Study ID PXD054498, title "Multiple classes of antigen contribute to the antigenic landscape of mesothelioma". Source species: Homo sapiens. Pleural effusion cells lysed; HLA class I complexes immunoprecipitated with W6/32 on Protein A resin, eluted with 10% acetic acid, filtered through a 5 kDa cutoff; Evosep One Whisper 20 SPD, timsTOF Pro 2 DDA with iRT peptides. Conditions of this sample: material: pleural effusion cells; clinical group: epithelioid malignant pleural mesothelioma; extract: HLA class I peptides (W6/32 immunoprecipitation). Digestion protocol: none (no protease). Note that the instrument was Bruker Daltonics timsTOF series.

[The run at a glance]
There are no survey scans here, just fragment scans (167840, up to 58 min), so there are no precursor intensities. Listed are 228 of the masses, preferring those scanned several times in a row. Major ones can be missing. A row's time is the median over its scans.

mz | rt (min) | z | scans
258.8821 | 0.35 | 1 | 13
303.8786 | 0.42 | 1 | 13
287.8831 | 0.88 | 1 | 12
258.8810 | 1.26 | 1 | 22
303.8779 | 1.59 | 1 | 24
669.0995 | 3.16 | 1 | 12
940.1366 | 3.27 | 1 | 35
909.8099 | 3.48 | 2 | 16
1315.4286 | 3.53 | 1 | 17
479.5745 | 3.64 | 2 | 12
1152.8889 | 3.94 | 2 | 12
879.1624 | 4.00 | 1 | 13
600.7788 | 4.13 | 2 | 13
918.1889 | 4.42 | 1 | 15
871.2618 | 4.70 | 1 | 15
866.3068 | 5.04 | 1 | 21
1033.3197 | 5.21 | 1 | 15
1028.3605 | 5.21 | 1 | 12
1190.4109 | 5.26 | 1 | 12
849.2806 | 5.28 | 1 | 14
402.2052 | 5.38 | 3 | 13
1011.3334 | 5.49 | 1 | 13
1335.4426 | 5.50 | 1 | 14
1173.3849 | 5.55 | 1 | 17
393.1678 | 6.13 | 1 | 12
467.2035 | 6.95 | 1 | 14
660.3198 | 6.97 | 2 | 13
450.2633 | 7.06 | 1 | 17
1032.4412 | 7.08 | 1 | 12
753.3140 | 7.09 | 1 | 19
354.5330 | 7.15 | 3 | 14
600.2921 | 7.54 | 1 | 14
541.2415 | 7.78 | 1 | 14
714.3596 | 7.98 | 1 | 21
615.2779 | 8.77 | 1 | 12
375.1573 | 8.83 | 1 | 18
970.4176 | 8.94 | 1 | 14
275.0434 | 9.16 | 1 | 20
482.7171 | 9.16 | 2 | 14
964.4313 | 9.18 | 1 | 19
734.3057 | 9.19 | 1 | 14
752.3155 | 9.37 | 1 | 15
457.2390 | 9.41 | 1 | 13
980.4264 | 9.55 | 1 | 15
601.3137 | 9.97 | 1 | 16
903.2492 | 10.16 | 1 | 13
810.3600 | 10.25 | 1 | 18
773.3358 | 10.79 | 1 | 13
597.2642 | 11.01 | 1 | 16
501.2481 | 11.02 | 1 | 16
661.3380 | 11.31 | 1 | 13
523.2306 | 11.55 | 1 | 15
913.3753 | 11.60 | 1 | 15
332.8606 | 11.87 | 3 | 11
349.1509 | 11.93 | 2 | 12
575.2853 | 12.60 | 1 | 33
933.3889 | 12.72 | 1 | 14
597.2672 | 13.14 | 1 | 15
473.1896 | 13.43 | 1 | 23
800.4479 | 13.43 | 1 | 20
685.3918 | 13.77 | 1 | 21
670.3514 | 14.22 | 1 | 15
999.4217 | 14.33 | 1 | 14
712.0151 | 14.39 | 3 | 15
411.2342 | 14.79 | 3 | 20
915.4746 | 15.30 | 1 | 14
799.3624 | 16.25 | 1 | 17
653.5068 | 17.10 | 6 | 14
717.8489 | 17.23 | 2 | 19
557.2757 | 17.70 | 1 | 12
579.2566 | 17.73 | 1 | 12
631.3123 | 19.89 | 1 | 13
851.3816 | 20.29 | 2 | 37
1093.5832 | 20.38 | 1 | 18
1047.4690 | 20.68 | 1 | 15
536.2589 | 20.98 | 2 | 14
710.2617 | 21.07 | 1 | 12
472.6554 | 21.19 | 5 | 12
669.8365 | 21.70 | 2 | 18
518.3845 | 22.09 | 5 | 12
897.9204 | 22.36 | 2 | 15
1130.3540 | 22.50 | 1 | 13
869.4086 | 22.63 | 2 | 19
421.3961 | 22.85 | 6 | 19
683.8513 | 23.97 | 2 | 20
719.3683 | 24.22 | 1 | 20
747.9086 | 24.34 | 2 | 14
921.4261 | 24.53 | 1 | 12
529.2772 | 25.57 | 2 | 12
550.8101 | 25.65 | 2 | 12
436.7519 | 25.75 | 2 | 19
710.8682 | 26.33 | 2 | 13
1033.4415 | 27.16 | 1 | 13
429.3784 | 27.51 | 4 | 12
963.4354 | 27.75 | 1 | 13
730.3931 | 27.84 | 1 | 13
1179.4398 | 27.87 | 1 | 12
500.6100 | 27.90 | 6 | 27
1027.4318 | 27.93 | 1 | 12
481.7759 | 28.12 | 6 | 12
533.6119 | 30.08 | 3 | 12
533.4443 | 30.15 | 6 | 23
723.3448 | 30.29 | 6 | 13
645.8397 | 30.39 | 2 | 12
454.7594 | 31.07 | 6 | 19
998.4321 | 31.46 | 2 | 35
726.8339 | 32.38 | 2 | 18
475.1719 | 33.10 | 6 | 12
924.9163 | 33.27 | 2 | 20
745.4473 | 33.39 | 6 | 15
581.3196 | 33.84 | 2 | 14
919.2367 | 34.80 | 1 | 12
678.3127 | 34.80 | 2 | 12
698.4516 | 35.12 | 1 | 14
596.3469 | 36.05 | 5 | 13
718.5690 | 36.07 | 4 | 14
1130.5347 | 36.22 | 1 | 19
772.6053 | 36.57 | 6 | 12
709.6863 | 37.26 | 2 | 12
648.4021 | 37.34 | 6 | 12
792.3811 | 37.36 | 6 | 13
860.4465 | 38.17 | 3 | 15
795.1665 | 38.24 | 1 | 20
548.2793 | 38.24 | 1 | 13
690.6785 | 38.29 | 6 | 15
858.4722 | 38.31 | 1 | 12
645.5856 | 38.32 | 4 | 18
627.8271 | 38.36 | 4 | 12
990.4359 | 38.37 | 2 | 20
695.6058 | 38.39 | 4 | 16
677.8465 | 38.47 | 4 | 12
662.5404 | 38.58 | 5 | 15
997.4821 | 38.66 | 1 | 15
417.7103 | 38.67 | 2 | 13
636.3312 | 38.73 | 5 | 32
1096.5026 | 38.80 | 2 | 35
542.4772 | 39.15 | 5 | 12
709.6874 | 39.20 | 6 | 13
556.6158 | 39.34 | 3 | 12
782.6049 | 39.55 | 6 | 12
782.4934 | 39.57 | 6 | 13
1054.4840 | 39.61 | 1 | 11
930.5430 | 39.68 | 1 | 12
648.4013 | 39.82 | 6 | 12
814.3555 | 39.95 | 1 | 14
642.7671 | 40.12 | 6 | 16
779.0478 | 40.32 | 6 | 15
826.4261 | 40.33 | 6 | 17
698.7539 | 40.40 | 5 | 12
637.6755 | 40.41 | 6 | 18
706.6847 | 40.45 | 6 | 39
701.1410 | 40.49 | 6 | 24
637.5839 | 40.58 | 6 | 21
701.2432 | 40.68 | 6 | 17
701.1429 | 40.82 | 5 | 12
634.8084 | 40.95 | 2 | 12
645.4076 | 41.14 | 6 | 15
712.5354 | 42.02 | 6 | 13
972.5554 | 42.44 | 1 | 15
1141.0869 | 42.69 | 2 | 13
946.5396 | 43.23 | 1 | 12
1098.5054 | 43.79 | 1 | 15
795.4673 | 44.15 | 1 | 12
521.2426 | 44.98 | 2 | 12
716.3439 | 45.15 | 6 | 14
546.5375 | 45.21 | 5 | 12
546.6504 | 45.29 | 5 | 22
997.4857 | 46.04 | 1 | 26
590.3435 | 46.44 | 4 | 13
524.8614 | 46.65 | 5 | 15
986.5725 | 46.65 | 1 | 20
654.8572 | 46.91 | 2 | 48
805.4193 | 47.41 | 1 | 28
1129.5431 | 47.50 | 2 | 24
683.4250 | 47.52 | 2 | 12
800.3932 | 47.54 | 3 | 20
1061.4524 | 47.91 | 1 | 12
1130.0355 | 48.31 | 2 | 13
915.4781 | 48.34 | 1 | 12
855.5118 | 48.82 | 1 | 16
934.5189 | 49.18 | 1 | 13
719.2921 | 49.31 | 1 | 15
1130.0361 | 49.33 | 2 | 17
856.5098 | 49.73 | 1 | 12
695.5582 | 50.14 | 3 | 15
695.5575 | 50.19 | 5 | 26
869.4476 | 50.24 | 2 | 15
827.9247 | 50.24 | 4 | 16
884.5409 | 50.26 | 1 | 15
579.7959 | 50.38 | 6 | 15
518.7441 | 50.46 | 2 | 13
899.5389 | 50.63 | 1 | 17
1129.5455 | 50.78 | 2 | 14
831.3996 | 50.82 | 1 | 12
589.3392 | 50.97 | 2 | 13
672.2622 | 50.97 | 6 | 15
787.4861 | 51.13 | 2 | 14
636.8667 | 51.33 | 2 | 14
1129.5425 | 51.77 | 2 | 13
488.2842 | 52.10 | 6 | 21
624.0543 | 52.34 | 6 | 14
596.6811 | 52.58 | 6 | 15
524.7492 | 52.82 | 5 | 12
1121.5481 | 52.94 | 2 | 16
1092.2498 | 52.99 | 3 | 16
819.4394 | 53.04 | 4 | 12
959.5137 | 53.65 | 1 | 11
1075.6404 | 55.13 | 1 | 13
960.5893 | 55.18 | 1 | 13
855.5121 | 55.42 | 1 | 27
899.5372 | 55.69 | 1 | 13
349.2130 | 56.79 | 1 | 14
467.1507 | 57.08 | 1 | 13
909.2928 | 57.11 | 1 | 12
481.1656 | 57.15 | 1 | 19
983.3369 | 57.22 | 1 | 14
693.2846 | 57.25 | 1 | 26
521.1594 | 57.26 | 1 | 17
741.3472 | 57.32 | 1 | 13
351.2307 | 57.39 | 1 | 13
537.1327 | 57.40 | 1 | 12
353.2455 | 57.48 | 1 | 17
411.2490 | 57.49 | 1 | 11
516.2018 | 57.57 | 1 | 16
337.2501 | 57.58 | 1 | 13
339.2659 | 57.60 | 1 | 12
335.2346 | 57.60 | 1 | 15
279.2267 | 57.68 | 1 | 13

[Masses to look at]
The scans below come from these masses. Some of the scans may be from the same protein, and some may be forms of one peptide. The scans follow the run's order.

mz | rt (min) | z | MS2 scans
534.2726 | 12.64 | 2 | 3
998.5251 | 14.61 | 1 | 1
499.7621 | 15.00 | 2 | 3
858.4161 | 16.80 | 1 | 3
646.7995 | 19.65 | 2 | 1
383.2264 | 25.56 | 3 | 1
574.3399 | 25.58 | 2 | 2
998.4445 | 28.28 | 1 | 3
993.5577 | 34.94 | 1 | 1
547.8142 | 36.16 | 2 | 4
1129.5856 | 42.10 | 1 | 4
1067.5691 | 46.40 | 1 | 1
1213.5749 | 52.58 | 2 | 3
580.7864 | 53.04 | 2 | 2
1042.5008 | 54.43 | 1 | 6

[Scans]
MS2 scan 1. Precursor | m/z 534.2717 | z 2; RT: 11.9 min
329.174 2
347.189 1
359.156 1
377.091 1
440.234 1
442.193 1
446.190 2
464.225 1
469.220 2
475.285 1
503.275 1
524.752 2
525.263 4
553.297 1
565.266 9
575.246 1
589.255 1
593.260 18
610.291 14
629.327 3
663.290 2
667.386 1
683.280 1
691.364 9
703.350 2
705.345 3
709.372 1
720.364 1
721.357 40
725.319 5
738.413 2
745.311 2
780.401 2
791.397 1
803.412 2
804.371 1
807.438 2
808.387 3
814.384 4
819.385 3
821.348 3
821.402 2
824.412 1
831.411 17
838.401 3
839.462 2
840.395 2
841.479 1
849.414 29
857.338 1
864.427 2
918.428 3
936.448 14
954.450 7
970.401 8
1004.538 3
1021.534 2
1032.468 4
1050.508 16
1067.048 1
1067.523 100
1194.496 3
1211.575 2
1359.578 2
Proposed sequence: SRDSFKQSL, 99%
Protein: Lysine-specific demethylase 3B (KDM3B, Q7LBC6)
What each peak is:
329.174 2 y3-H2O+
347.189 1 y3+
359.156 1 b3+
377.091 1 ?
440.234 1 ?
442.193 1 ?
446.190 2 b4+
464.225 1 ?
469.220 2 ?
475.285 1 y4+
503.275 1 ?
524.752 2 ?
525.263 4 precursor-H2O++
553.297 1 ?
565.266 9 a5+
575.246 1 b5-H2O+
589.255 1 ?
593.260 18 b5+
610.291 14 ?
629.327 3 ?
663.290 2 ?
667.386 1 ?
683.280 1 ?
691.364 9 y6-H2O+
703.350 2 b6-H2O+
705.345 3 ?
709.372 1 y6+
720.364 1 ?
721.357 40 b6+
725.319 5 ?
738.413 2 ?
745.311 2 ?
780.401 2 ?
791.397 1 ?
803.412 2 ?
804.371 1 ?
807.438 2 ?
808.387 3 ?
814.384 4 ?
819.385 3 ?
821.348 3 ?
821.402 2 ?
824.412 1 y7+
831.411 17 b7-H2O+
838.401 3 ?
839.462 2 ?
840.395 2 ?
841.479 1 ?
849.414 29 b7+
857.338 1 ?
864.427 2 ?
918.428 3 b8-H2O+
936.448 14 b8+
954.450 7 ?
970.401 8 ?
1004.538 3 ?
1021.534 2 ?
1032.468 4 ?
1050.508 16 ?
1067.048 1 ?
1067.523 100 ?
1194.496 3 ?
1211.575 2 ?
1359.578 2 ?

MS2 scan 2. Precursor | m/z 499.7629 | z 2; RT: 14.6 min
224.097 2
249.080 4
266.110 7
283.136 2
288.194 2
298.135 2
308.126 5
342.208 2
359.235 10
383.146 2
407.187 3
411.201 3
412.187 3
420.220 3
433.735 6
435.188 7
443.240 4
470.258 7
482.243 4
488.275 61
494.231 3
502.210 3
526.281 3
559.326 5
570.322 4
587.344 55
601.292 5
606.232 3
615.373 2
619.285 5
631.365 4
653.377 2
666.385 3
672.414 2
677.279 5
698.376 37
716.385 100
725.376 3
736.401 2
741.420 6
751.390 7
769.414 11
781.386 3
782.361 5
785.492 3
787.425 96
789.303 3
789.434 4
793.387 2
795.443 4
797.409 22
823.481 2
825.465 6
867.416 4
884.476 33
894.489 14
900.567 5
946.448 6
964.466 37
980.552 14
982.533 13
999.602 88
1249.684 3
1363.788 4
Proposed sequence: NPAEVEALR, 99%
Protein: Retinoic acid receptor RXR-alpha (RXRA, P19793)
What each peak is:
224.097 2 ?
249.080 4 ?
266.110 7 b3-NH3+
283.136 2 b3+
288.194 2 y2+
298.135 2 int PAE
308.126 5 ?
342.208 2 y3-NH3+
359.235 10 y3+
383.146 2 ?
407.187 3 ?
411.201 3 ?
412.187 3 b4+
420.220 3 ?
433.735 6 y8-H2O++
435.188 7 ?
443.240 4 ?
470.258 7 y4-H2O+
482.243 4 ?
488.275 61 y4+
494.231 3 ?
502.210 3 ?
526.281 3 ?
559.326 5 ?
570.322 4 y5-NH3+
587.344 55 y5+
601.292 5 ?
606.232 3 ?
615.373 2 ?
619.285 5 ?
631.365 4 ?
653.377 2 ?
666.385 3 ?
672.414 2 ?
677.279 5 ?
698.376 37 y6-H2O+
716.385 100 y6+
725.376 3 ?
736.401 2 ?
741.420 6 ?
751.390 7 ?
769.414 11 y7-H2O+
781.386 3 ?
782.361 5 ?
785.492 3 ?
787.425 96 y7+
789.303 3 ?
789.434 4 ?
793.387 2 ?
795.443 4 ?
797.409 22 ?
823.481 2 ?
825.465 6 ?
867.416 4 ?
884.476 33 y8+
894.489 14 ?
900.567 5 ?
946.448 6 ?
964.466 37 ?
980.552 14 ?
982.533 13 ?
999.602 88 ?
1249.684 3 ?
1363.788 4 ?

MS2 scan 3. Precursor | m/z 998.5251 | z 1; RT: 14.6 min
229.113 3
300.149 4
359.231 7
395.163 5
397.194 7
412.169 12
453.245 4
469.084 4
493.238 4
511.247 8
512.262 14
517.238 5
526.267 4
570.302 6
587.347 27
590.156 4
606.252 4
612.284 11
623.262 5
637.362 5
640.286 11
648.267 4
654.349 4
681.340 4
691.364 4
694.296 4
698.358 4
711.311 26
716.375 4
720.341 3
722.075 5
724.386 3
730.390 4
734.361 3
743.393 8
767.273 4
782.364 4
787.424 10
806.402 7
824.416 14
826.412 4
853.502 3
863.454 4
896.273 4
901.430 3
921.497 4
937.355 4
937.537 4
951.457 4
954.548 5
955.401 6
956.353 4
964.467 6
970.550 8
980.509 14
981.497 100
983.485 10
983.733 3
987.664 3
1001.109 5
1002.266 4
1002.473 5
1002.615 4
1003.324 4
The same neutral mass as scan 2, in a different charge state and at about the same time. The peaks in common include scan 2's y3+, y5+, y6+ and y7+.
Proposed sequence: NPAEVEALR, 99%
Protein: Retinoic acid receptor RXR-alpha (RXRA, P19793)
What each peak is:
229.113 3 int EV
300.149 4 int AEV
359.231 7 y3+
395.163 5 b4-NH3+
397.194 7 ?
412.169 12 b4+
453.245 4 ?
469.084 4 ?
493.238 4 b5-H2O+
511.247 8 b5+
512.262 14 ?
517.238 5 ?
526.267 4 ?
570.302 6 y5-NH3+
587.347 27 y5+
590.156 4 ?
606.252 4 ?
612.284 11 a6+
623.262 5 b6-NH3+
637.362 5 ?
640.286 11 b6+
648.267 4 ?
654.349 4 ?
681.340 4 ?
691.364 4 ?
694.296 4 b7-NH3+
698.358 4 y6-H2O+
711.311 26 b7+
716.375 4 y6+
720.341 3 ?
722.075 5 ?
724.386 3 ?
730.390 4 ?
734.361 3 ?
743.393 8 ?
767.273 4 ?
782.364 4 ?
787.424 10 y7+
806.402 7 b8-H2O+
824.416 14 b8+
826.412 4 ?
853.502 3 ?
863.454 4 ?
896.273 4 ?
901.430 3 ?
921.497 4 ?
937.355 4 ?
937.537 4 ?
951.457 4 ?
954.548 5 ?
955.401 6 ?
956.353 4 ?
964.467 6 ?
970.550 8 ?
980.509 14 precursor-H2O+
981.497 100 precursor-NH3+
983.485 10 ?
983.733 3 ?
987.664 3 ?
1001.109 5 ?
1002.266 4 ?
1002.473 5 ?
1002.615 4 ?
1003.324 4 ?

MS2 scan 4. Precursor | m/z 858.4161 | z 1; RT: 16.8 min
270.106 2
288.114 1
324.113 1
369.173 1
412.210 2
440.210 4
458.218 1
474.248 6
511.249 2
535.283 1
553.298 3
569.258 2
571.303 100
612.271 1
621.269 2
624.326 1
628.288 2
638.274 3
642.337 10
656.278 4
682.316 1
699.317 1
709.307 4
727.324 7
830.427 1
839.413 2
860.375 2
Proposed sequence: DTAPPSSAL, 99%
Protein: Lysine-specific demethylase 3B (KDM3B, Q7LBC6)
What each peak is:
270.106 2 ?
288.114 1 b3+
324.113 1 ?
369.173 1 int PPSS
412.210 2 ?
440.210 4 int PPSSA
458.218 1 ?
474.248 6 y5+
511.249 2 ?
535.283 1 ?
553.298 3 y6-H2O+
569.258 2 b6+
571.303 100 y6+
612.271 1 ?
621.269 2 ?
624.326 1 y7-H2O+
628.288 2 a7+
638.274 3 b7-H2O+
642.337 10 y7+
656.278 4 b7+
682.316 1 ?
699.317 1 a8+
709.307 4 b8-H2O+
727.324 7 b8+
830.427 1 ?
839.413 2 ?
860.375 2 ?

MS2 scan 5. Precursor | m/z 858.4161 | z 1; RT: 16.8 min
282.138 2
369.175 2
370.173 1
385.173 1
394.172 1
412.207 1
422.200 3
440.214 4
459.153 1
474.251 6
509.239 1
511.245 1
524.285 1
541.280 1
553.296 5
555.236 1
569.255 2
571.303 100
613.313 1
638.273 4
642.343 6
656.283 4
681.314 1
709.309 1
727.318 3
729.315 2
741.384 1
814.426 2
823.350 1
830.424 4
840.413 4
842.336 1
Same precursor as scan 4 and at about the same time. Recurring here: scan 4's b6+, b7+, b8+, y5+, y6+ and y7+.
Proposed sequence: DTAPPSSAL, 99%
Protein: Lysine-specific demethylase 3B (KDM3B, Q7LBC6)
What each peak is:
282.138 2 int PPS
369.175 2 int PPSS
370.173 1 int PPSS iso1
385.173 1 b4+
394.172 1 ?
412.207 1 ?
422.200 3 ?
440.214 4 int PPSSA
459.153 1 ?
474.251 6 y5+
509.239 1 ?
511.245 1 ?
524.285 1 ?
541.280 1 ?
553.296 5 y6-H2O+
555.236 1 ?
569.255 2 b6+
571.303 100 y6+
613.313 1 ?
638.273 4 b7-H2O+
642.343 6 y7+
656.283 4 b7+
681.314 1 ?
709.309 1 b8-H2O+
727.318 3 b8+
729.315 2 ?
741.384 1 ?
814.426 2 ?
823.350 1 ?
830.424 4 ?
840.413 4 precursor-H2O+
842.336 1 ?

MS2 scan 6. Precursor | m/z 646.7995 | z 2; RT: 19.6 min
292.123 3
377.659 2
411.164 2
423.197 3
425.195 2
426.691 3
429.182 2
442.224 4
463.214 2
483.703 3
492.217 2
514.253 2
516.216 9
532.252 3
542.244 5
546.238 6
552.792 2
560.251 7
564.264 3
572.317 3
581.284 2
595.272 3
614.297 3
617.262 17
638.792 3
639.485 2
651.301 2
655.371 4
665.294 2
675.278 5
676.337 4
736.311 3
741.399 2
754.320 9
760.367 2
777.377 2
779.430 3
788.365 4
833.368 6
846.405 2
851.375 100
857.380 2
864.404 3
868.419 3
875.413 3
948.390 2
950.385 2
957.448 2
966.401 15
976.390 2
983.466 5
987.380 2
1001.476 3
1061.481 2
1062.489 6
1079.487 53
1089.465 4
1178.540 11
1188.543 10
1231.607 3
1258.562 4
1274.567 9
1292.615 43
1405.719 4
Proposed sequence: NVLDPHTSHSW, 99%
Protein: Lysine-specific demethylase 3B (KDM3B, Q7LBC6)
What each peak is:
292.123 3 y2+
377.659 2 y6++
411.164 2 y3-H2O+
423.197 3 int PHTS
425.195 2 b4-NH3+
426.691 3 ?
429.182 2 y3+
442.224 4 b4+
463.214 2 ?
483.703 3 y8++
492.217 2 ?
514.253 2 ?
516.216 9 y4+
532.252 3 ?
542.244 5 ?
546.238 6 ?
552.792 2 ?
560.251 7 int PHTSH
564.264 3 ?
572.317 3 ?
581.284 2 ?
595.272 3 ?
614.297 3 ?
617.262 17 y5+
638.792 3 ?
639.485 2 ?
651.301 2 ?
655.371 4 ?
665.294 2 ?
675.278 5 ?
676.337 4 b6+
736.311 3 y6-H2O+
741.399 2 ?
754.320 9 y6+
760.367 2 b7-NH3+
777.377 2 b7+
779.430 3 ?
788.365 4 ?
833.368 6 y7-H2O+
846.405 2 b8-H2O+
851.375 100 y7+
857.380 2 ?
864.404 3 b8+
868.419 3 ?
875.413 3 ?
948.390 2 y8-H2O+
950.385 2 ?
957.448 2 ?
966.401 15 y8+
976.390 2 ?
983.466 5 b9-H2O+
987.380 2 ?
1001.476 3 b9+
1061.481 2 y9-H2O+
1062.489 6 ?
1079.487 53 y9+
1089.465 4 ?
1178.540 11 y10+
1188.543 10 ?
1231.607 3 ?
1258.562 4 ?
1274.567 9 ?
1292.615 43 ?
1405.719 4 ?

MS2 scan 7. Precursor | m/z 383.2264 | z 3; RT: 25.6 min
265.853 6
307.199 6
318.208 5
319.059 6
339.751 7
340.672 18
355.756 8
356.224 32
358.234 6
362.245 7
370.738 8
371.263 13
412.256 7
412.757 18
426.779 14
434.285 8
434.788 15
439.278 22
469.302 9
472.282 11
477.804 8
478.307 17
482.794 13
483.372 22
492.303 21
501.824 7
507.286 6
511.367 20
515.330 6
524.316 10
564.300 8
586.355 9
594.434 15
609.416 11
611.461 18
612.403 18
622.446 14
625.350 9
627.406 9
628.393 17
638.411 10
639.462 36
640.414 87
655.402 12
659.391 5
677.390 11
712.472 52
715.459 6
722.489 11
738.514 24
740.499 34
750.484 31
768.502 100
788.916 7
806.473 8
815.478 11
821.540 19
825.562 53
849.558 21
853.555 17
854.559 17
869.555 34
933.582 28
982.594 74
Proposed sequence: DVKKRILEF, 98%
Protein: Lon protease homolog, mitochondrial (LONP1, P36776)
What each peak is:
265.853 6 ?
307.199 6 ?
318.208 5 ?
319.059 6 ?
339.751 7 ?
340.672 18 ?
355.756 8 ?
356.224 32 ?
358.234 6 ?
362.245 7 ?
370.738 8 b6++
371.263 13 ?
412.256 7 ?
412.757 18 ?
426.779 14 ?
434.285 8 ?
434.788 15 ?
439.278 22 ?
469.302 9 ?
472.282 11 ?
477.804 8 ?
478.307 17 ?
482.794 13 b8-H2O++
483.372 22 ?
492.303 21 ?
501.824 7 ?
507.286 6 ?
511.367 20 ?
515.330 6 ?
524.316 10 ?
564.300 8 ?
586.355 9 ?
594.434 15 ?
609.416 11 ?
611.461 18 ?
612.403 18 ?
622.446 14 ?
625.350 9 ?
627.406 9 ?
628.393 17 ?
638.411 10 ?
639.462 36 ?
640.414 87 ?
655.402 12 ?
659.391 5 y5-H2O+
677.390 11 y5+
712.472 52 ?
715.459 6 ?
722.489 11 ?
738.514 24 ?
740.499 34 ?
750.484 31 ?
768.502 100 ?
788.916 7 ?
806.473 8 ?
815.478 11 ?
821.540 19 ?
825.562 53 a7+
849.558 21 ?
853.555 17 b7+
854.559 17 b7+ iso1
869.555 34 ?
933.582 28 y7+
982.594 74 b8+

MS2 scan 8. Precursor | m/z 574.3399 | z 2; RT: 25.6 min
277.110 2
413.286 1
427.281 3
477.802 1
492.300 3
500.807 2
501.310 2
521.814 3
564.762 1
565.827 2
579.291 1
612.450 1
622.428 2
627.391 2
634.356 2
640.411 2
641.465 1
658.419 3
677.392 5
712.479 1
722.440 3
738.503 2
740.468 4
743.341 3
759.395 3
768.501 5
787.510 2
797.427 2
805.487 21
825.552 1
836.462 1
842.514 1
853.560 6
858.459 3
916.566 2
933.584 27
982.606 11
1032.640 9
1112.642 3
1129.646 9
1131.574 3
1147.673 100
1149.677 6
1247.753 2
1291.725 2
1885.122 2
The same neutral mass as scan 7, in a different charge state and at about the same time. Recurring here: scan 7's b7+, b8+, y5+ and y7+.
Proposed sequence: DVKKRILEF, 99%
Protein: Lon protease homolog, mitochondrial (LONP1, P36776)
What each peak is:
277.110 2 y2-H2O+
413.286 1 ?
427.281 3 b7++
477.802 1 ?
492.300 3 ?
500.807 2 ?
501.310 2 ?
521.814 3 ?
564.762 1 ?
565.827 2 precursor-NH3++
579.291 1 ?
612.450 1 ?
622.428 2 ?
627.391 2 b5+
634.356 2 ?
640.411 2 ?
641.465 1 ?
658.419 3 ?
677.392 5 y5+
712.479 1 a6+
722.440 3 ?
738.503 2 ?
740.468 4 b6+
743.341 3 ?
759.395 3 ?
768.501 5 ?
787.510 2 ?
797.427 2 ?
805.487 21 y6+
825.552 1 a7+
836.462 1 ?
842.514 1 ?
853.560 6 b7+
858.459 3 ?
916.566 2 y7-NH3+
933.584 27 y7+
982.606 11 b8+
1032.640 9 y8+
1112.642 3 ?
1129.646 9 ?
1131.574 3 ?
1147.673 100 precursor+
1149.677 6 ?
1247.753 2 ?
1291.725 2 ?
1885.122 2 ?

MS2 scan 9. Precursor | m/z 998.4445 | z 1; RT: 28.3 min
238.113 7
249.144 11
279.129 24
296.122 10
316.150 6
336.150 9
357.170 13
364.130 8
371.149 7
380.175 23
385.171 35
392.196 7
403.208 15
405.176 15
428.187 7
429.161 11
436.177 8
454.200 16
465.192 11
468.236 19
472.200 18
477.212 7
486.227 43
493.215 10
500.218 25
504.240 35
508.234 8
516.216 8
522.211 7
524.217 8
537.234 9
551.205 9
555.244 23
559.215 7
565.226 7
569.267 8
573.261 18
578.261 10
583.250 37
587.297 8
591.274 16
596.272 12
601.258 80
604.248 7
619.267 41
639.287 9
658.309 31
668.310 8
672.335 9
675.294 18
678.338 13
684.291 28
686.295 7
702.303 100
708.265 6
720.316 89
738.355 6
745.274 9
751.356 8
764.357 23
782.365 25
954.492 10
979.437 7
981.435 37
Proposed sequence: DTPASFTPY, 99%
Protein: Lysine-specific demethylase 3B (KDM3B, Q7LBC6)
What each peak is:
238.113 7 ?
249.144 11 ?
279.129 24 y2+
296.122 10 ?
316.150 6 ?
336.150 9 int SFT
357.170 13 a4+
364.130 8 ?
371.149 7 ?
380.175 23 y3+
385.171 35 b4+
392.196 7 ?
403.208 15 ?
405.176 15 ?
428.187 7 ?
429.161 11 ?
436.177 8 ?
454.200 16 ?
465.192 11 ?
468.236 19 ?
472.200 18 b5+
477.212 7 ?
486.227 43 ?
493.215 10 ?
500.218 25 ?
504.240 35 int PASFT
508.234 8 ?
516.216 8 ?
522.211 7 ?
524.217 8 ?
537.234 9 ?
551.205 9 ?
555.244 23 ?
559.215 7 ?
565.226 7 ?
569.267 8 ?
573.261 18 ?
578.261 10 ?
583.250 37 ?
587.297 8 ?
591.274 16 a6+
596.272 12 y5-H2O+
601.258 80 b6-H2O+
604.248 7 ?
619.267 41 b6+
639.287 9 ?
658.309 31 ?
668.310 8 ?
672.335 9 ?
675.294 18 ?
678.338 13 ?
684.291 28 ?
686.295 7 ?
702.303 100 b7-H2O+
708.265 6 ?
720.316 89 b7+
738.355 6 ?
745.274 9 ?
751.356 8 ?
764.357 23 y7-H2O+
782.365 25 y7+
954.492 10 ?
979.437 7 ?
981.435 37 ?

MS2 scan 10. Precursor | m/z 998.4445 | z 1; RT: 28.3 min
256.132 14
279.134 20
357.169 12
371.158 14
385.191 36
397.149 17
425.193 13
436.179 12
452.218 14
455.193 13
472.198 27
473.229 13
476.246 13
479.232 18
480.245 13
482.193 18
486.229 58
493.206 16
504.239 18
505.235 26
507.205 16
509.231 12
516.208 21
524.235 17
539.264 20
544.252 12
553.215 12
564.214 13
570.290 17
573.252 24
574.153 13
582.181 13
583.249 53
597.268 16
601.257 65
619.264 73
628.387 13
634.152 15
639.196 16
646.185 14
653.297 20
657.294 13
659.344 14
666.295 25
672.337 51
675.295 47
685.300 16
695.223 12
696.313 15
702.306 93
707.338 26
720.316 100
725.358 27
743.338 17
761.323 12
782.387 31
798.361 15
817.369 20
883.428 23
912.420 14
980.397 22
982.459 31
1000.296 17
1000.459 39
Same precursor as scan 9 and at about the same time. The peaks in common include scan 9's b5+, b6+, b7+ and y2+.
Proposed sequence: DTPASFTPY, 99%
Protein: Lysine-specific demethylase 3B (KDM3B, Q7LBC6)
What each peak is:
256.132 14 int PAS
279.134 20 y2+
357.169 12 int TPAS
371.158 14 ?
385.191 36 ?
397.149 17 ?
425.193 13 ?
436.179 12 ?
452.218 14 ?
455.193 13 ?
472.198 27 b5+
473.229 13 ?
476.246 13 ?
479.232 18 ?
480.245 13 ?
482.193 18 ?
486.229 58 ?
493.206 16 ?
504.239 18 int PASFT
505.235 26 ?
507.205 16 ?
509.231 12 y4-H2O+
516.208 21 ?
524.235 17 ?
539.264 20 ?
544.252 12 ?
553.215 12 ?
564.214 13 ?
570.290 17 ?
573.252 24 ?
574.153 13 ?
582.181 13 ?
583.249 53 ?
597.268 16 ?
601.257 65 b6-H2O+
619.264 73 b6+
628.387 13 ?
634.152 15 ?
639.196 16 ?
646.185 14 ?
653.297 20 ?
657.294 13 ?
659.344 14 ?
666.295 25 ?
672.337 51 ?
675.295 47 ?
685.300 16 y6+
695.223 12 ?
696.313 15 ?
702.306 93 b7-H2O+
707.338 26 ?
720.316 100 b7+
725.358 27 ?
743.338 17 ?
761.323 12 ?
782.387 31 y7+
798.361 15 ?
817.369 20 b8+
883.428 23 y8+
912.420 14 ?
980.397 22 precursor-H2O+
982.459 31 ?
1000.296 17 ?
1000.459 39 ?

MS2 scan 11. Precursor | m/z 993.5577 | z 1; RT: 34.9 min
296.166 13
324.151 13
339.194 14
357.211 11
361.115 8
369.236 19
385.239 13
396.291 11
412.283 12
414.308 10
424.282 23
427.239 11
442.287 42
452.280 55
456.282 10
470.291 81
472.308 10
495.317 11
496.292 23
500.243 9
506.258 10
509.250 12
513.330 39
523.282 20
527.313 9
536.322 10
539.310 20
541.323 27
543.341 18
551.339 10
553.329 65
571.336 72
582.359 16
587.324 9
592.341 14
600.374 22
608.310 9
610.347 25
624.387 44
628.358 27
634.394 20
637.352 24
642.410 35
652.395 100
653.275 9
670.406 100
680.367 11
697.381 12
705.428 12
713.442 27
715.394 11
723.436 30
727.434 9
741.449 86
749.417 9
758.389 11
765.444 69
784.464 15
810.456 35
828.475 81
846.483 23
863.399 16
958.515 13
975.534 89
Proposed sequence: EVKLTVASF, 99%
Protein: F-actin-uncapping protein LRRC16A (CARMIL1, Q5VZK9)
What each peak is:
296.166 13 ?
324.151 13 y3+
339.194 14 ?
357.211 11 b3+
361.115 8 ?
369.236 19 ?
385.239 13 int LTVA
396.291 11 ?
412.283 12 ?
414.308 10 ?
424.282 23 ?
427.239 11 ?
442.287 42 ?
452.280 55 b4-H2O+
456.282 10 ?
470.291 81 b4+
472.308 10 ?
495.317 11 ?
496.292 23 ?
500.243 9 ?
506.258 10 y5-H2O+
509.250 12 ?
513.330 39 ?
523.282 20 ?
527.313 9 ?
536.322 10 ?
539.310 20 ?
541.323 27 ?
543.341 18 a5+
551.339 10 ?
553.329 65 b5-H2O+
571.336 72 b5+
582.359 16 ?
587.324 9 ?
592.341 14 ?
600.374 22 ?
608.310 9 ?
610.347 25 ?
624.387 44 ?
628.358 27 ?
634.394 20 ?
637.352 24 y6+
642.410 35 a6+
652.395 100 b6-H2O+
653.275 9 ?
670.406 100 b6+
680.367 11 ?
697.381 12 ?
705.428 12 ?
713.442 27 a7+
715.394 11 ?
723.436 30 b7-H2O+
727.434 9 ?
741.449 86 b7+
749.417 9 ?
758.389 11 ?
765.444 69 y7+
784.464 15 ?
810.456 35 b8-H2O+
828.475 81 b8+
846.483 23 y8-H2O+
863.399 16 ?
958.515 13 ?
975.534 89 precursor-H2O+

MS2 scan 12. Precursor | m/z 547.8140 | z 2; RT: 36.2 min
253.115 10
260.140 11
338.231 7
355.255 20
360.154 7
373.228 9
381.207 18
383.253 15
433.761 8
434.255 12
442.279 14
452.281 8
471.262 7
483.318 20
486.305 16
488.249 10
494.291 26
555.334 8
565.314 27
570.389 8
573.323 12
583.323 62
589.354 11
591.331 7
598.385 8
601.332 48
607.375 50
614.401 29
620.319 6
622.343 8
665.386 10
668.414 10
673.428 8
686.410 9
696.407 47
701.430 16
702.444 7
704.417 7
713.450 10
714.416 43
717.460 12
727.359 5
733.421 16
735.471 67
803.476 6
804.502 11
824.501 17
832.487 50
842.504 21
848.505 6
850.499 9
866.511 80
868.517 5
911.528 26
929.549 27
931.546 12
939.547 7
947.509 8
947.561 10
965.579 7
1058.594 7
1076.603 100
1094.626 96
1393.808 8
Proposed sequence: EVMKLLKSF, 99%
Protein: Putative rhophilin-2-like protein RHPN2P1 (RHPN2P1, A8MT19) (or a close relative)
What each peak is:
253.115 10 y2+
260.140 11 int MK
338.231 7 ?
355.255 20 ?
360.154 7 b3+
373.228 9 int MKL
381.207 18 y3+
383.253 15 ?
433.761 8 y7++
434.255 12 ?
442.279 14 ?
452.281 8 ?
471.262 7 ?
483.318 20 ?
486.305 16 int MKLL
488.249 10 b4+
494.291 26 y4+
555.334 8 ?
565.314 27 ?
570.389 8 ?
573.323 12 ?
583.323 62 b5-H2O+
589.354 11 y5-H2O+
591.331 7 ?
598.385 8 ?
601.332 48 b5+
607.375 50 y5+
614.401 29 ?
620.319 6 ?
622.343 8 ?
665.386 10 ?
668.414 10 ?
673.428 8 ?
686.410 9 ?
696.407 47 b6-H2O+
701.430 16 ?
702.444 7 ?
704.417 7 ?
713.450 10 ?
714.416 43 b6+
717.460 12 y6-H2O+
727.359 5 ?
733.421 16 ?
735.471 67 y6+
803.476 6 ?
804.502 11 ?
824.501 17 b7-H2O+
832.487 50 ?
842.504 21 b7+
848.505 6 y7-H2O+
850.499 9 ?
866.511 80 y7+
868.517 5 ?
911.528 26 b8-H2O+
929.549 27 b8+
931.546 12 ?
939.547 7 ?
947.509 8 ?
947.561 10 y8-H2O+
965.579 7 y8+
1058.594 7 ?
1076.603 100 ?
1094.626 96 precursor+
1393.808 8 ?

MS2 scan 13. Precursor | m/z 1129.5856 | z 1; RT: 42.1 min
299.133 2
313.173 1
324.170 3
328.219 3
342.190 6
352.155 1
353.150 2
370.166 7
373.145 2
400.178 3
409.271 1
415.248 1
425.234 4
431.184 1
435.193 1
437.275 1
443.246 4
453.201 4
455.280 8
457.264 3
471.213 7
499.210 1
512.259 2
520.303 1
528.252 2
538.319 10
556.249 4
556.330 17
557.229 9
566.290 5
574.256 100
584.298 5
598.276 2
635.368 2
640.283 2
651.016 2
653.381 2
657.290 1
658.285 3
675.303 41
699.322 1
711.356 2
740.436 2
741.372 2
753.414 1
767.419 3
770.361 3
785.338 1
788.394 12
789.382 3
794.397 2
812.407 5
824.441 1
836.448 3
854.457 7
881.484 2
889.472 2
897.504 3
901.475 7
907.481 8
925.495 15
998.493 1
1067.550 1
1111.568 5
Proposed sequence: EVIITPNSAW, 99%
Protein: Golgi reassembly-stacking protein 2 (GORASP2, Q9H8Y8)
What each peak is:
299.133 2 int PNS
313.173 1 ?
324.170 3 ?
328.219 3 int IIT
342.190 6 b3+
352.155 1 ?
353.150 2 ?
370.166 7 int PNSA
373.145 2 ?
400.178 3 int TPNS
409.271 1 ?
415.248 1 ?
425.234 4 ?
431.184 1 ?
435.193 1 ?
437.275 1 ?
443.246 4 ?
453.201 4 ?
455.280 8 b4+
457.264 3 ?
471.213 7 ?
499.210 1 ?
512.259 2 ?
520.303 1 ?
528.252 2 ?
538.319 10 b5-H2O+
556.249 4 y5-H2O+
556.330 17 b5+
557.229 9 y5-NH3+
566.290 5 ?
574.256 100 y5+
584.298 5 ?
598.276 2 ?
635.368 2 b6-H2O+
640.283 2 ?
651.016 2 ?
653.381 2 b6+
657.290 1 y6-H2O+
658.285 3 y6-NH3+
675.303 41 y6+
699.322 1 ?
711.356 2 ?
740.436 2 ?
741.372 2 ?
753.414 1 ?
767.419 3 b7+
770.361 3 y7-H2O+
785.338 1 ?
788.394 12 y7+
789.382 3 ?
794.397 2 ?
812.407 5 ?
824.441 1 ?
836.448 3 b8-H2O+
854.457 7 b8+
881.484 2 ?
889.472 2 ?
897.504 3 a9+
901.475 7 y8+
907.481 8 b9-H2O+
925.495 15 b9+
998.493 1 ?
1067.550 1 ?
1111.568 5 precursor-H2O+

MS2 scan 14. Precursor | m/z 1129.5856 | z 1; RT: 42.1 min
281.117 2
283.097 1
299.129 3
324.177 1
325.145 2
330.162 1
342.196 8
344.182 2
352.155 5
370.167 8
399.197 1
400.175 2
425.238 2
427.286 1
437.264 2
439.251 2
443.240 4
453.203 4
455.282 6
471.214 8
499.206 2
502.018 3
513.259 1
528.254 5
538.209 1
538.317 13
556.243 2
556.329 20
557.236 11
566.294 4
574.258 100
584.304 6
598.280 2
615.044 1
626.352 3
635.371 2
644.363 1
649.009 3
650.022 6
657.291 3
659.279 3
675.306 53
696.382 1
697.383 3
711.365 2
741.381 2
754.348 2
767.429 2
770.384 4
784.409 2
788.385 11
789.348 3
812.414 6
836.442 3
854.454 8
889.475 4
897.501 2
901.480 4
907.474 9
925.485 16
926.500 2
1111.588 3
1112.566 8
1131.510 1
The same precursor as scan 13 and at about the same time. Recurring here: that scan's b5+, b7+, b8+, b9+, y5+, y6+, y7+ and y8+.
Proposed sequence: EVIITPNSAW, 99%
Protein: Golgi reassembly-stacking protein 2 (GORASP2, Q9H8Y8)
What each peak is:
281.117 2 int PNS-H2O
283.097 1 ?
299.129 3 int PNS
324.177 1 ?
325.145 2 ?
330.162 1 ?
342.196 8 b3+
344.182 2 ?
352.155 5 ?
370.167 8 int PNSA
399.197 1 ?
400.175 2 int TPNS
425.238 2 ?
427.286 1 a4+
437.264 2 ?
439.251 2 ?
443.240 4 ?
453.203 4 ?
455.282 6 b4+
471.214 8 ?
499.206 2 ?
502.018 3 ?
513.259 1 ?
528.254 5 ?
538.209 1 ?
538.317 13 b5-H2O+
556.243 2 y5-H2O+
556.329 20 b5+
557.236 11 y5-NH3+
566.294 4 ?
574.258 100 y5+
584.304 6 ?
598.280 2 ?
615.044 1 ?
626.352 3 ?
635.371 2 b6-H2O+
644.363 1 ?
649.009 3 ?
650.022 6 ?
657.291 3 y6-H2O+
659.279 3 ?
675.306 53 y6+
696.382 1 ?
697.383 3 ?
711.365 2 ?
741.381 2 ?
754.348 2 ?
767.429 2 b7+
770.384 4 y7-H2O+
784.409 2 ?
788.385 11 y7+
789.348 3 ?
812.414 6 ?
836.442 3 b8-H2O+
854.454 8 b8+
889.475 4 ?
897.501 2 a9+
901.480 4 y8+
907.474 9 b9-H2O+
925.485 16 b9+
926.500 2 b9+ iso1
1111.588 3 precursor-H2O+
1112.566 8 precursor-NH3+
1131.510 1 ?

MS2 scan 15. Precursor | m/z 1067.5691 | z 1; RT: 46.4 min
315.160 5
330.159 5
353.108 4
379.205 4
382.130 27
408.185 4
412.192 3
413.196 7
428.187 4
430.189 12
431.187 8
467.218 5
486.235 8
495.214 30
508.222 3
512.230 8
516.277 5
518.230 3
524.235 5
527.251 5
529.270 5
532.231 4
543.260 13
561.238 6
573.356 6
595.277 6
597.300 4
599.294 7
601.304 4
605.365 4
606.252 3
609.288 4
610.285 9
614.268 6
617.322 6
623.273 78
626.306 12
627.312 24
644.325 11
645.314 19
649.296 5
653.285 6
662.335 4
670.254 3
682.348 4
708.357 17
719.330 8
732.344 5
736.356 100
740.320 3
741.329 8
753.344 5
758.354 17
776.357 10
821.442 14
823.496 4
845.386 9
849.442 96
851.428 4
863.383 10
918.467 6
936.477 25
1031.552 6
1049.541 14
Proposed sequence: DEHLQLISL, 99%
Protein: Replication factor C subunit 4 (RFC4, P35249)
What each peak is:
315.160 5 ?
330.159 5 ?
353.108 4 ?
379.205 4 int HLQ
382.130 27 b3+
408.185 4 ?
412.192 3 ?
413.196 7 ?
428.187 4 ?
430.189 12 ?
431.187 8 ?
467.218 5 a4+
486.235 8 ?
495.214 30 b4+
508.222 3 ?
512.230 8 ?
516.277 5 ?
518.230 3 ?
524.235 5 ?
527.251 5 ?
529.270 5 ?
532.231 4 ?
543.260 13 ?
561.238 6 ?
573.356 6 y5+
595.277 6 a5+
597.300 4 ?
599.294 7 ?
601.304 4 ?
605.365 4 ?
606.252 3 b5-NH3+
609.288 4 ?
610.285 9 ?
614.268 6 ?
617.322 6 ?
623.273 78 b5+
626.306 12 ?
627.312 24 ?
644.325 11 ?
645.314 19 ?
649.296 5 ?
653.285 6 ?
662.335 4 ?
670.254 3 ?
682.348 4 ?
708.357 17 a6+
719.330 8 b6-NH3+
732.344 5 ?
736.356 100 b6+
740.320 3 ?
741.329 8 ?
753.344 5 ?
758.354 17 ?
776.357 10 ?
821.442 14 a7+
823.496 4 y7+
845.386 9 ?
849.442 96 b7+
851.428 4 ?
863.383 10 ?
918.467 6 b8-H2O+
936.477 25 b8+
1031.552 6 ?
1049.541 14 precursor-H2O+

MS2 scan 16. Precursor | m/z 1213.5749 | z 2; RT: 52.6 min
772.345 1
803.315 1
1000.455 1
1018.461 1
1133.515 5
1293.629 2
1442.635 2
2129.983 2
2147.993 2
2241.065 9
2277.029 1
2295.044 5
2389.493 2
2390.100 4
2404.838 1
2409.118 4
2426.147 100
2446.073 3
Proposed sequence: unidentified

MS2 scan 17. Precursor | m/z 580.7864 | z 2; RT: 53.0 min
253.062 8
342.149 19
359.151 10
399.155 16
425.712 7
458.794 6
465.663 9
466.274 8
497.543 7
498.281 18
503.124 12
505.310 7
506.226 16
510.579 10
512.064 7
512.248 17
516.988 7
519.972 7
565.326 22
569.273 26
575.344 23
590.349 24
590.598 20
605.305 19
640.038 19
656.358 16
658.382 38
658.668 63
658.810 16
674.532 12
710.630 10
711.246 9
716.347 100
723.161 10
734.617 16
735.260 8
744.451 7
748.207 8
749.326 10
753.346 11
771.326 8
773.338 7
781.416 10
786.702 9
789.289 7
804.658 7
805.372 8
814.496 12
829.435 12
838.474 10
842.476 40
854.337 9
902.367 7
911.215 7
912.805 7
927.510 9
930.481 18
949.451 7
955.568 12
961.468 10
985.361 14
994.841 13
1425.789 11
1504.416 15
Proposed sequence: ETTLFNIHW, 99%
Protein: Lysine-specific demethylase 3B (KDM3B, Q7LBC6)
What each peak is:
253.062 8 ?
342.149 19 y2+
359.151 10 ?
399.155 16 ?
425.712 7 ?
458.794 6 ?
465.663 9 ?
466.274 8 ?
497.543 7 ?
498.281 18 ?
503.124 12 ?
505.310 7 ?
506.226 16 ?
510.579 10 ?
512.064 7 ?
512.248 17 ?
516.988 7 ?
519.972 7 ?
565.326 22 ?
569.273 26 y4+
575.344 23 ?
590.349 24 ?
590.598 20 ?
605.305 19 ?
640.038 19 ?
656.358 16 ?
658.382 38 ?
658.668 63 ?
658.810 16 ?
674.532 12 ?
710.630 10 ?
711.246 9 ?
716.347 100 y5+
723.161 10 ?
734.617 16 ?
735.260 8 ?
744.451 7 ?
748.207 8 ?
749.326 10 ?
753.346 11 ?
771.326 8 ?
773.338 7 ?
781.416 10 ?
786.702 9 ?
789.289 7 ?
804.658 7 ?
805.372 8 ?
814.496 12 ?
829.435 12 y6+
838.474 10 ?
842.476 40 ?
854.337 9 ?
902.367 7 ?
911.215 7 ?
912.805 7 ?
927.510 9 ?
930.481 18 y7+
949.451 7 ?
955.568 12 ?
961.468 10 ?
985.361 14 ?
994.841 13 ?
1425.789 11 ?
1504.416 15 ?

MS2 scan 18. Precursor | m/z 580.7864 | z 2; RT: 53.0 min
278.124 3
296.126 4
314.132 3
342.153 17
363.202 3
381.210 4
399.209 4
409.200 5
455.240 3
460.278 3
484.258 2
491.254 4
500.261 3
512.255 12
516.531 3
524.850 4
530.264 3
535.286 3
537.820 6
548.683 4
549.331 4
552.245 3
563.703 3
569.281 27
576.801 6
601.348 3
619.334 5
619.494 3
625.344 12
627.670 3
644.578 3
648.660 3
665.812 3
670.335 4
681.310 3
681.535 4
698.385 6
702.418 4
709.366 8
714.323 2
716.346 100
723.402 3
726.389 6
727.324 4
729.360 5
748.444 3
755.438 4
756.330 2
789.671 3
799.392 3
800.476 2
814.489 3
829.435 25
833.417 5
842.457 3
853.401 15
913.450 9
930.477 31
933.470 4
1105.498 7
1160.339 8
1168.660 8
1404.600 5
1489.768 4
Same precursor as scan 17 and at about the same time. Recurring here: scan 17's y2+, y4+, y5+, y6+ and y7+.
Proposed sequence: ETTLFNIHW, 99%
Protein: Lysine-specific demethylase 3B (KDM3B, Q7LBC6)
What each peak is:
278.124 3 ?
296.126 4 ?
314.132 3 b3-H2O+
342.153 17 y2+
363.202 3 ?
381.210 4 ?
399.209 4 ?
409.200 5 ?
455.240 3 y3+
460.278 3 ?
484.258 2 ?
491.254 4 ?
500.261 3 ?
512.255 12 int FNIH
516.531 3 ?
524.850 4 ?
530.264 3 ?
535.286 3 ?
537.820 6 ?
548.683 4 ?
549.331 4 ?
552.245 3 y4-NH3+
563.703 3 ?
569.281 27 y4+
576.801 6 ?
601.348 3 ?
619.334 5 ?
619.494 3 ?
625.344 12 ?
627.670 3 ?
644.578 3 ?
648.660 3 ?
665.812 3 ?
670.335 4 ?
681.310 3 ?
681.535 4 ?
698.385 6 ?
702.418 4 ?
709.366 8 ?
714.323 2 ?
716.346 100 y5+
723.402 3 ?
726.389 6 ?
727.324 4 ?
729.360 5 ?
748.444 3 ?
755.438 4 ?
756.330 2 ?
789.671 3 ?
799.392 3 ?
800.476 2 ?
814.489 3 ?
829.435 25 y6+
833.417 5 ?
842.457 3 ?
853.401 15 ?
913.450 9 y7-NH3+
930.477 31 y7+
933.470 4 ?
1105.498 7 ?
1160.339 8 ?
1168.660 8 ?
1404.600 5 ?
1489.768 4 ?

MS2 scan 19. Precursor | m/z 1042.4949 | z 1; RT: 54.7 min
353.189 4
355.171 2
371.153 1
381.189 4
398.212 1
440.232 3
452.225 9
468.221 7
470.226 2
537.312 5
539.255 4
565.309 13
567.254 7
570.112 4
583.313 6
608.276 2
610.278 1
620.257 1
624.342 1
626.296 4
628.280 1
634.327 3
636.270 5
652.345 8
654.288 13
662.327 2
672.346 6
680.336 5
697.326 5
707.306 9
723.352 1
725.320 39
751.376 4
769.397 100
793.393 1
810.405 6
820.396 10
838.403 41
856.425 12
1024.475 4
Proposed sequence: DASPPWALW, 99%
Protein: Lon protease homolog, mitochondrial (LONP1, P36776)
What each peak is:
353.189 4 ?
355.171 2 int PWA
371.153 1 b4+
381.189 4 int PPW
398.212 1 ?
440.232 3 ?
452.225 9 int PPWA
468.221 7 int SPPW
470.226 2 ?
537.312 5 ?
539.255 4 ?
565.309 13 int PPWAL
567.254 7 ?
570.112 4 ?
583.313 6 ?
608.276 2 ?
610.278 1 ?
620.257 1 ?
624.342 1 ?
626.296 4 a6+
628.280 1 ?
634.327 3 ?
636.270 5 b6-H2O+
652.345 8 ?
654.288 13 b6+
662.327 2 ?
672.346 6 y5+
680.336 5 ?
697.326 5 a7+
707.306 9 b7-H2O+
723.352 1 ?
725.320 39 b7+
751.376 4 ?
769.397 100 y6+
793.393 1 ?
810.405 6 a8+
820.396 10 b8-H2O+
838.403 41 b8+
856.425 12 y7+
1024.475 4 precursor-H2O+

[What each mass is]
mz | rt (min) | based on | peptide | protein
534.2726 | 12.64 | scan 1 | SRDSFKQSL | KDM3B
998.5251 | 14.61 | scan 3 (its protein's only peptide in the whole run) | NPAEVEALR | RXRA (rests on one peptide)
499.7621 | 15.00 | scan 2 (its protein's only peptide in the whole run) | NPAEVEALR | RXRA (rests on one peptide)
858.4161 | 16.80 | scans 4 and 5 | DTAPPSSAL | KDM3B
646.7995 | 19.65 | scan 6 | NVLDPHTSHSW | KDM3B
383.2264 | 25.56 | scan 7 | DVKKRILEF | LONP1
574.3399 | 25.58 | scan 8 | DVKKRILEF | LONP1
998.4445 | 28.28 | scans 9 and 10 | DTPASFTPY | KDM3B
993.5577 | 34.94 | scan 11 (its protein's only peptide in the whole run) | EVKLTVASF | CARMIL1 (rests on one peptide)
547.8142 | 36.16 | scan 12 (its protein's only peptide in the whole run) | EVMKLLKSF | RHPN2P1 (or a close relative) (rests on one peptide)
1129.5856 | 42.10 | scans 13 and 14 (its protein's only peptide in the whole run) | EVIITPNSAW | GORASP2 (rests on one peptide)
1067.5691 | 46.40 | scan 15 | DEHLQLISL | RFC4
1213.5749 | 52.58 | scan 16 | unassigned | -
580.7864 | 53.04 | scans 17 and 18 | ETTLFNIHW | KDM3B
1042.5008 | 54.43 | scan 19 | DASPPWALW | LONP1

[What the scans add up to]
- Scans 1, 4, 5, 6, 9, 10, 17 and 18: 5 peptides of Lysine-specific demethylase 3B (KDM3B, Q7LBC6). These scans cover residues 377-385, 553-561, 1035-1043, 1214-1222 and 1374-1384 of its 1761 residues.
- Scans 7, 8 and 19: 2 peptides of Lon protease homolog, mitochondrial (LONP1, P36776). These scans cover residues 47-55 and 496-504 of its 959 residues.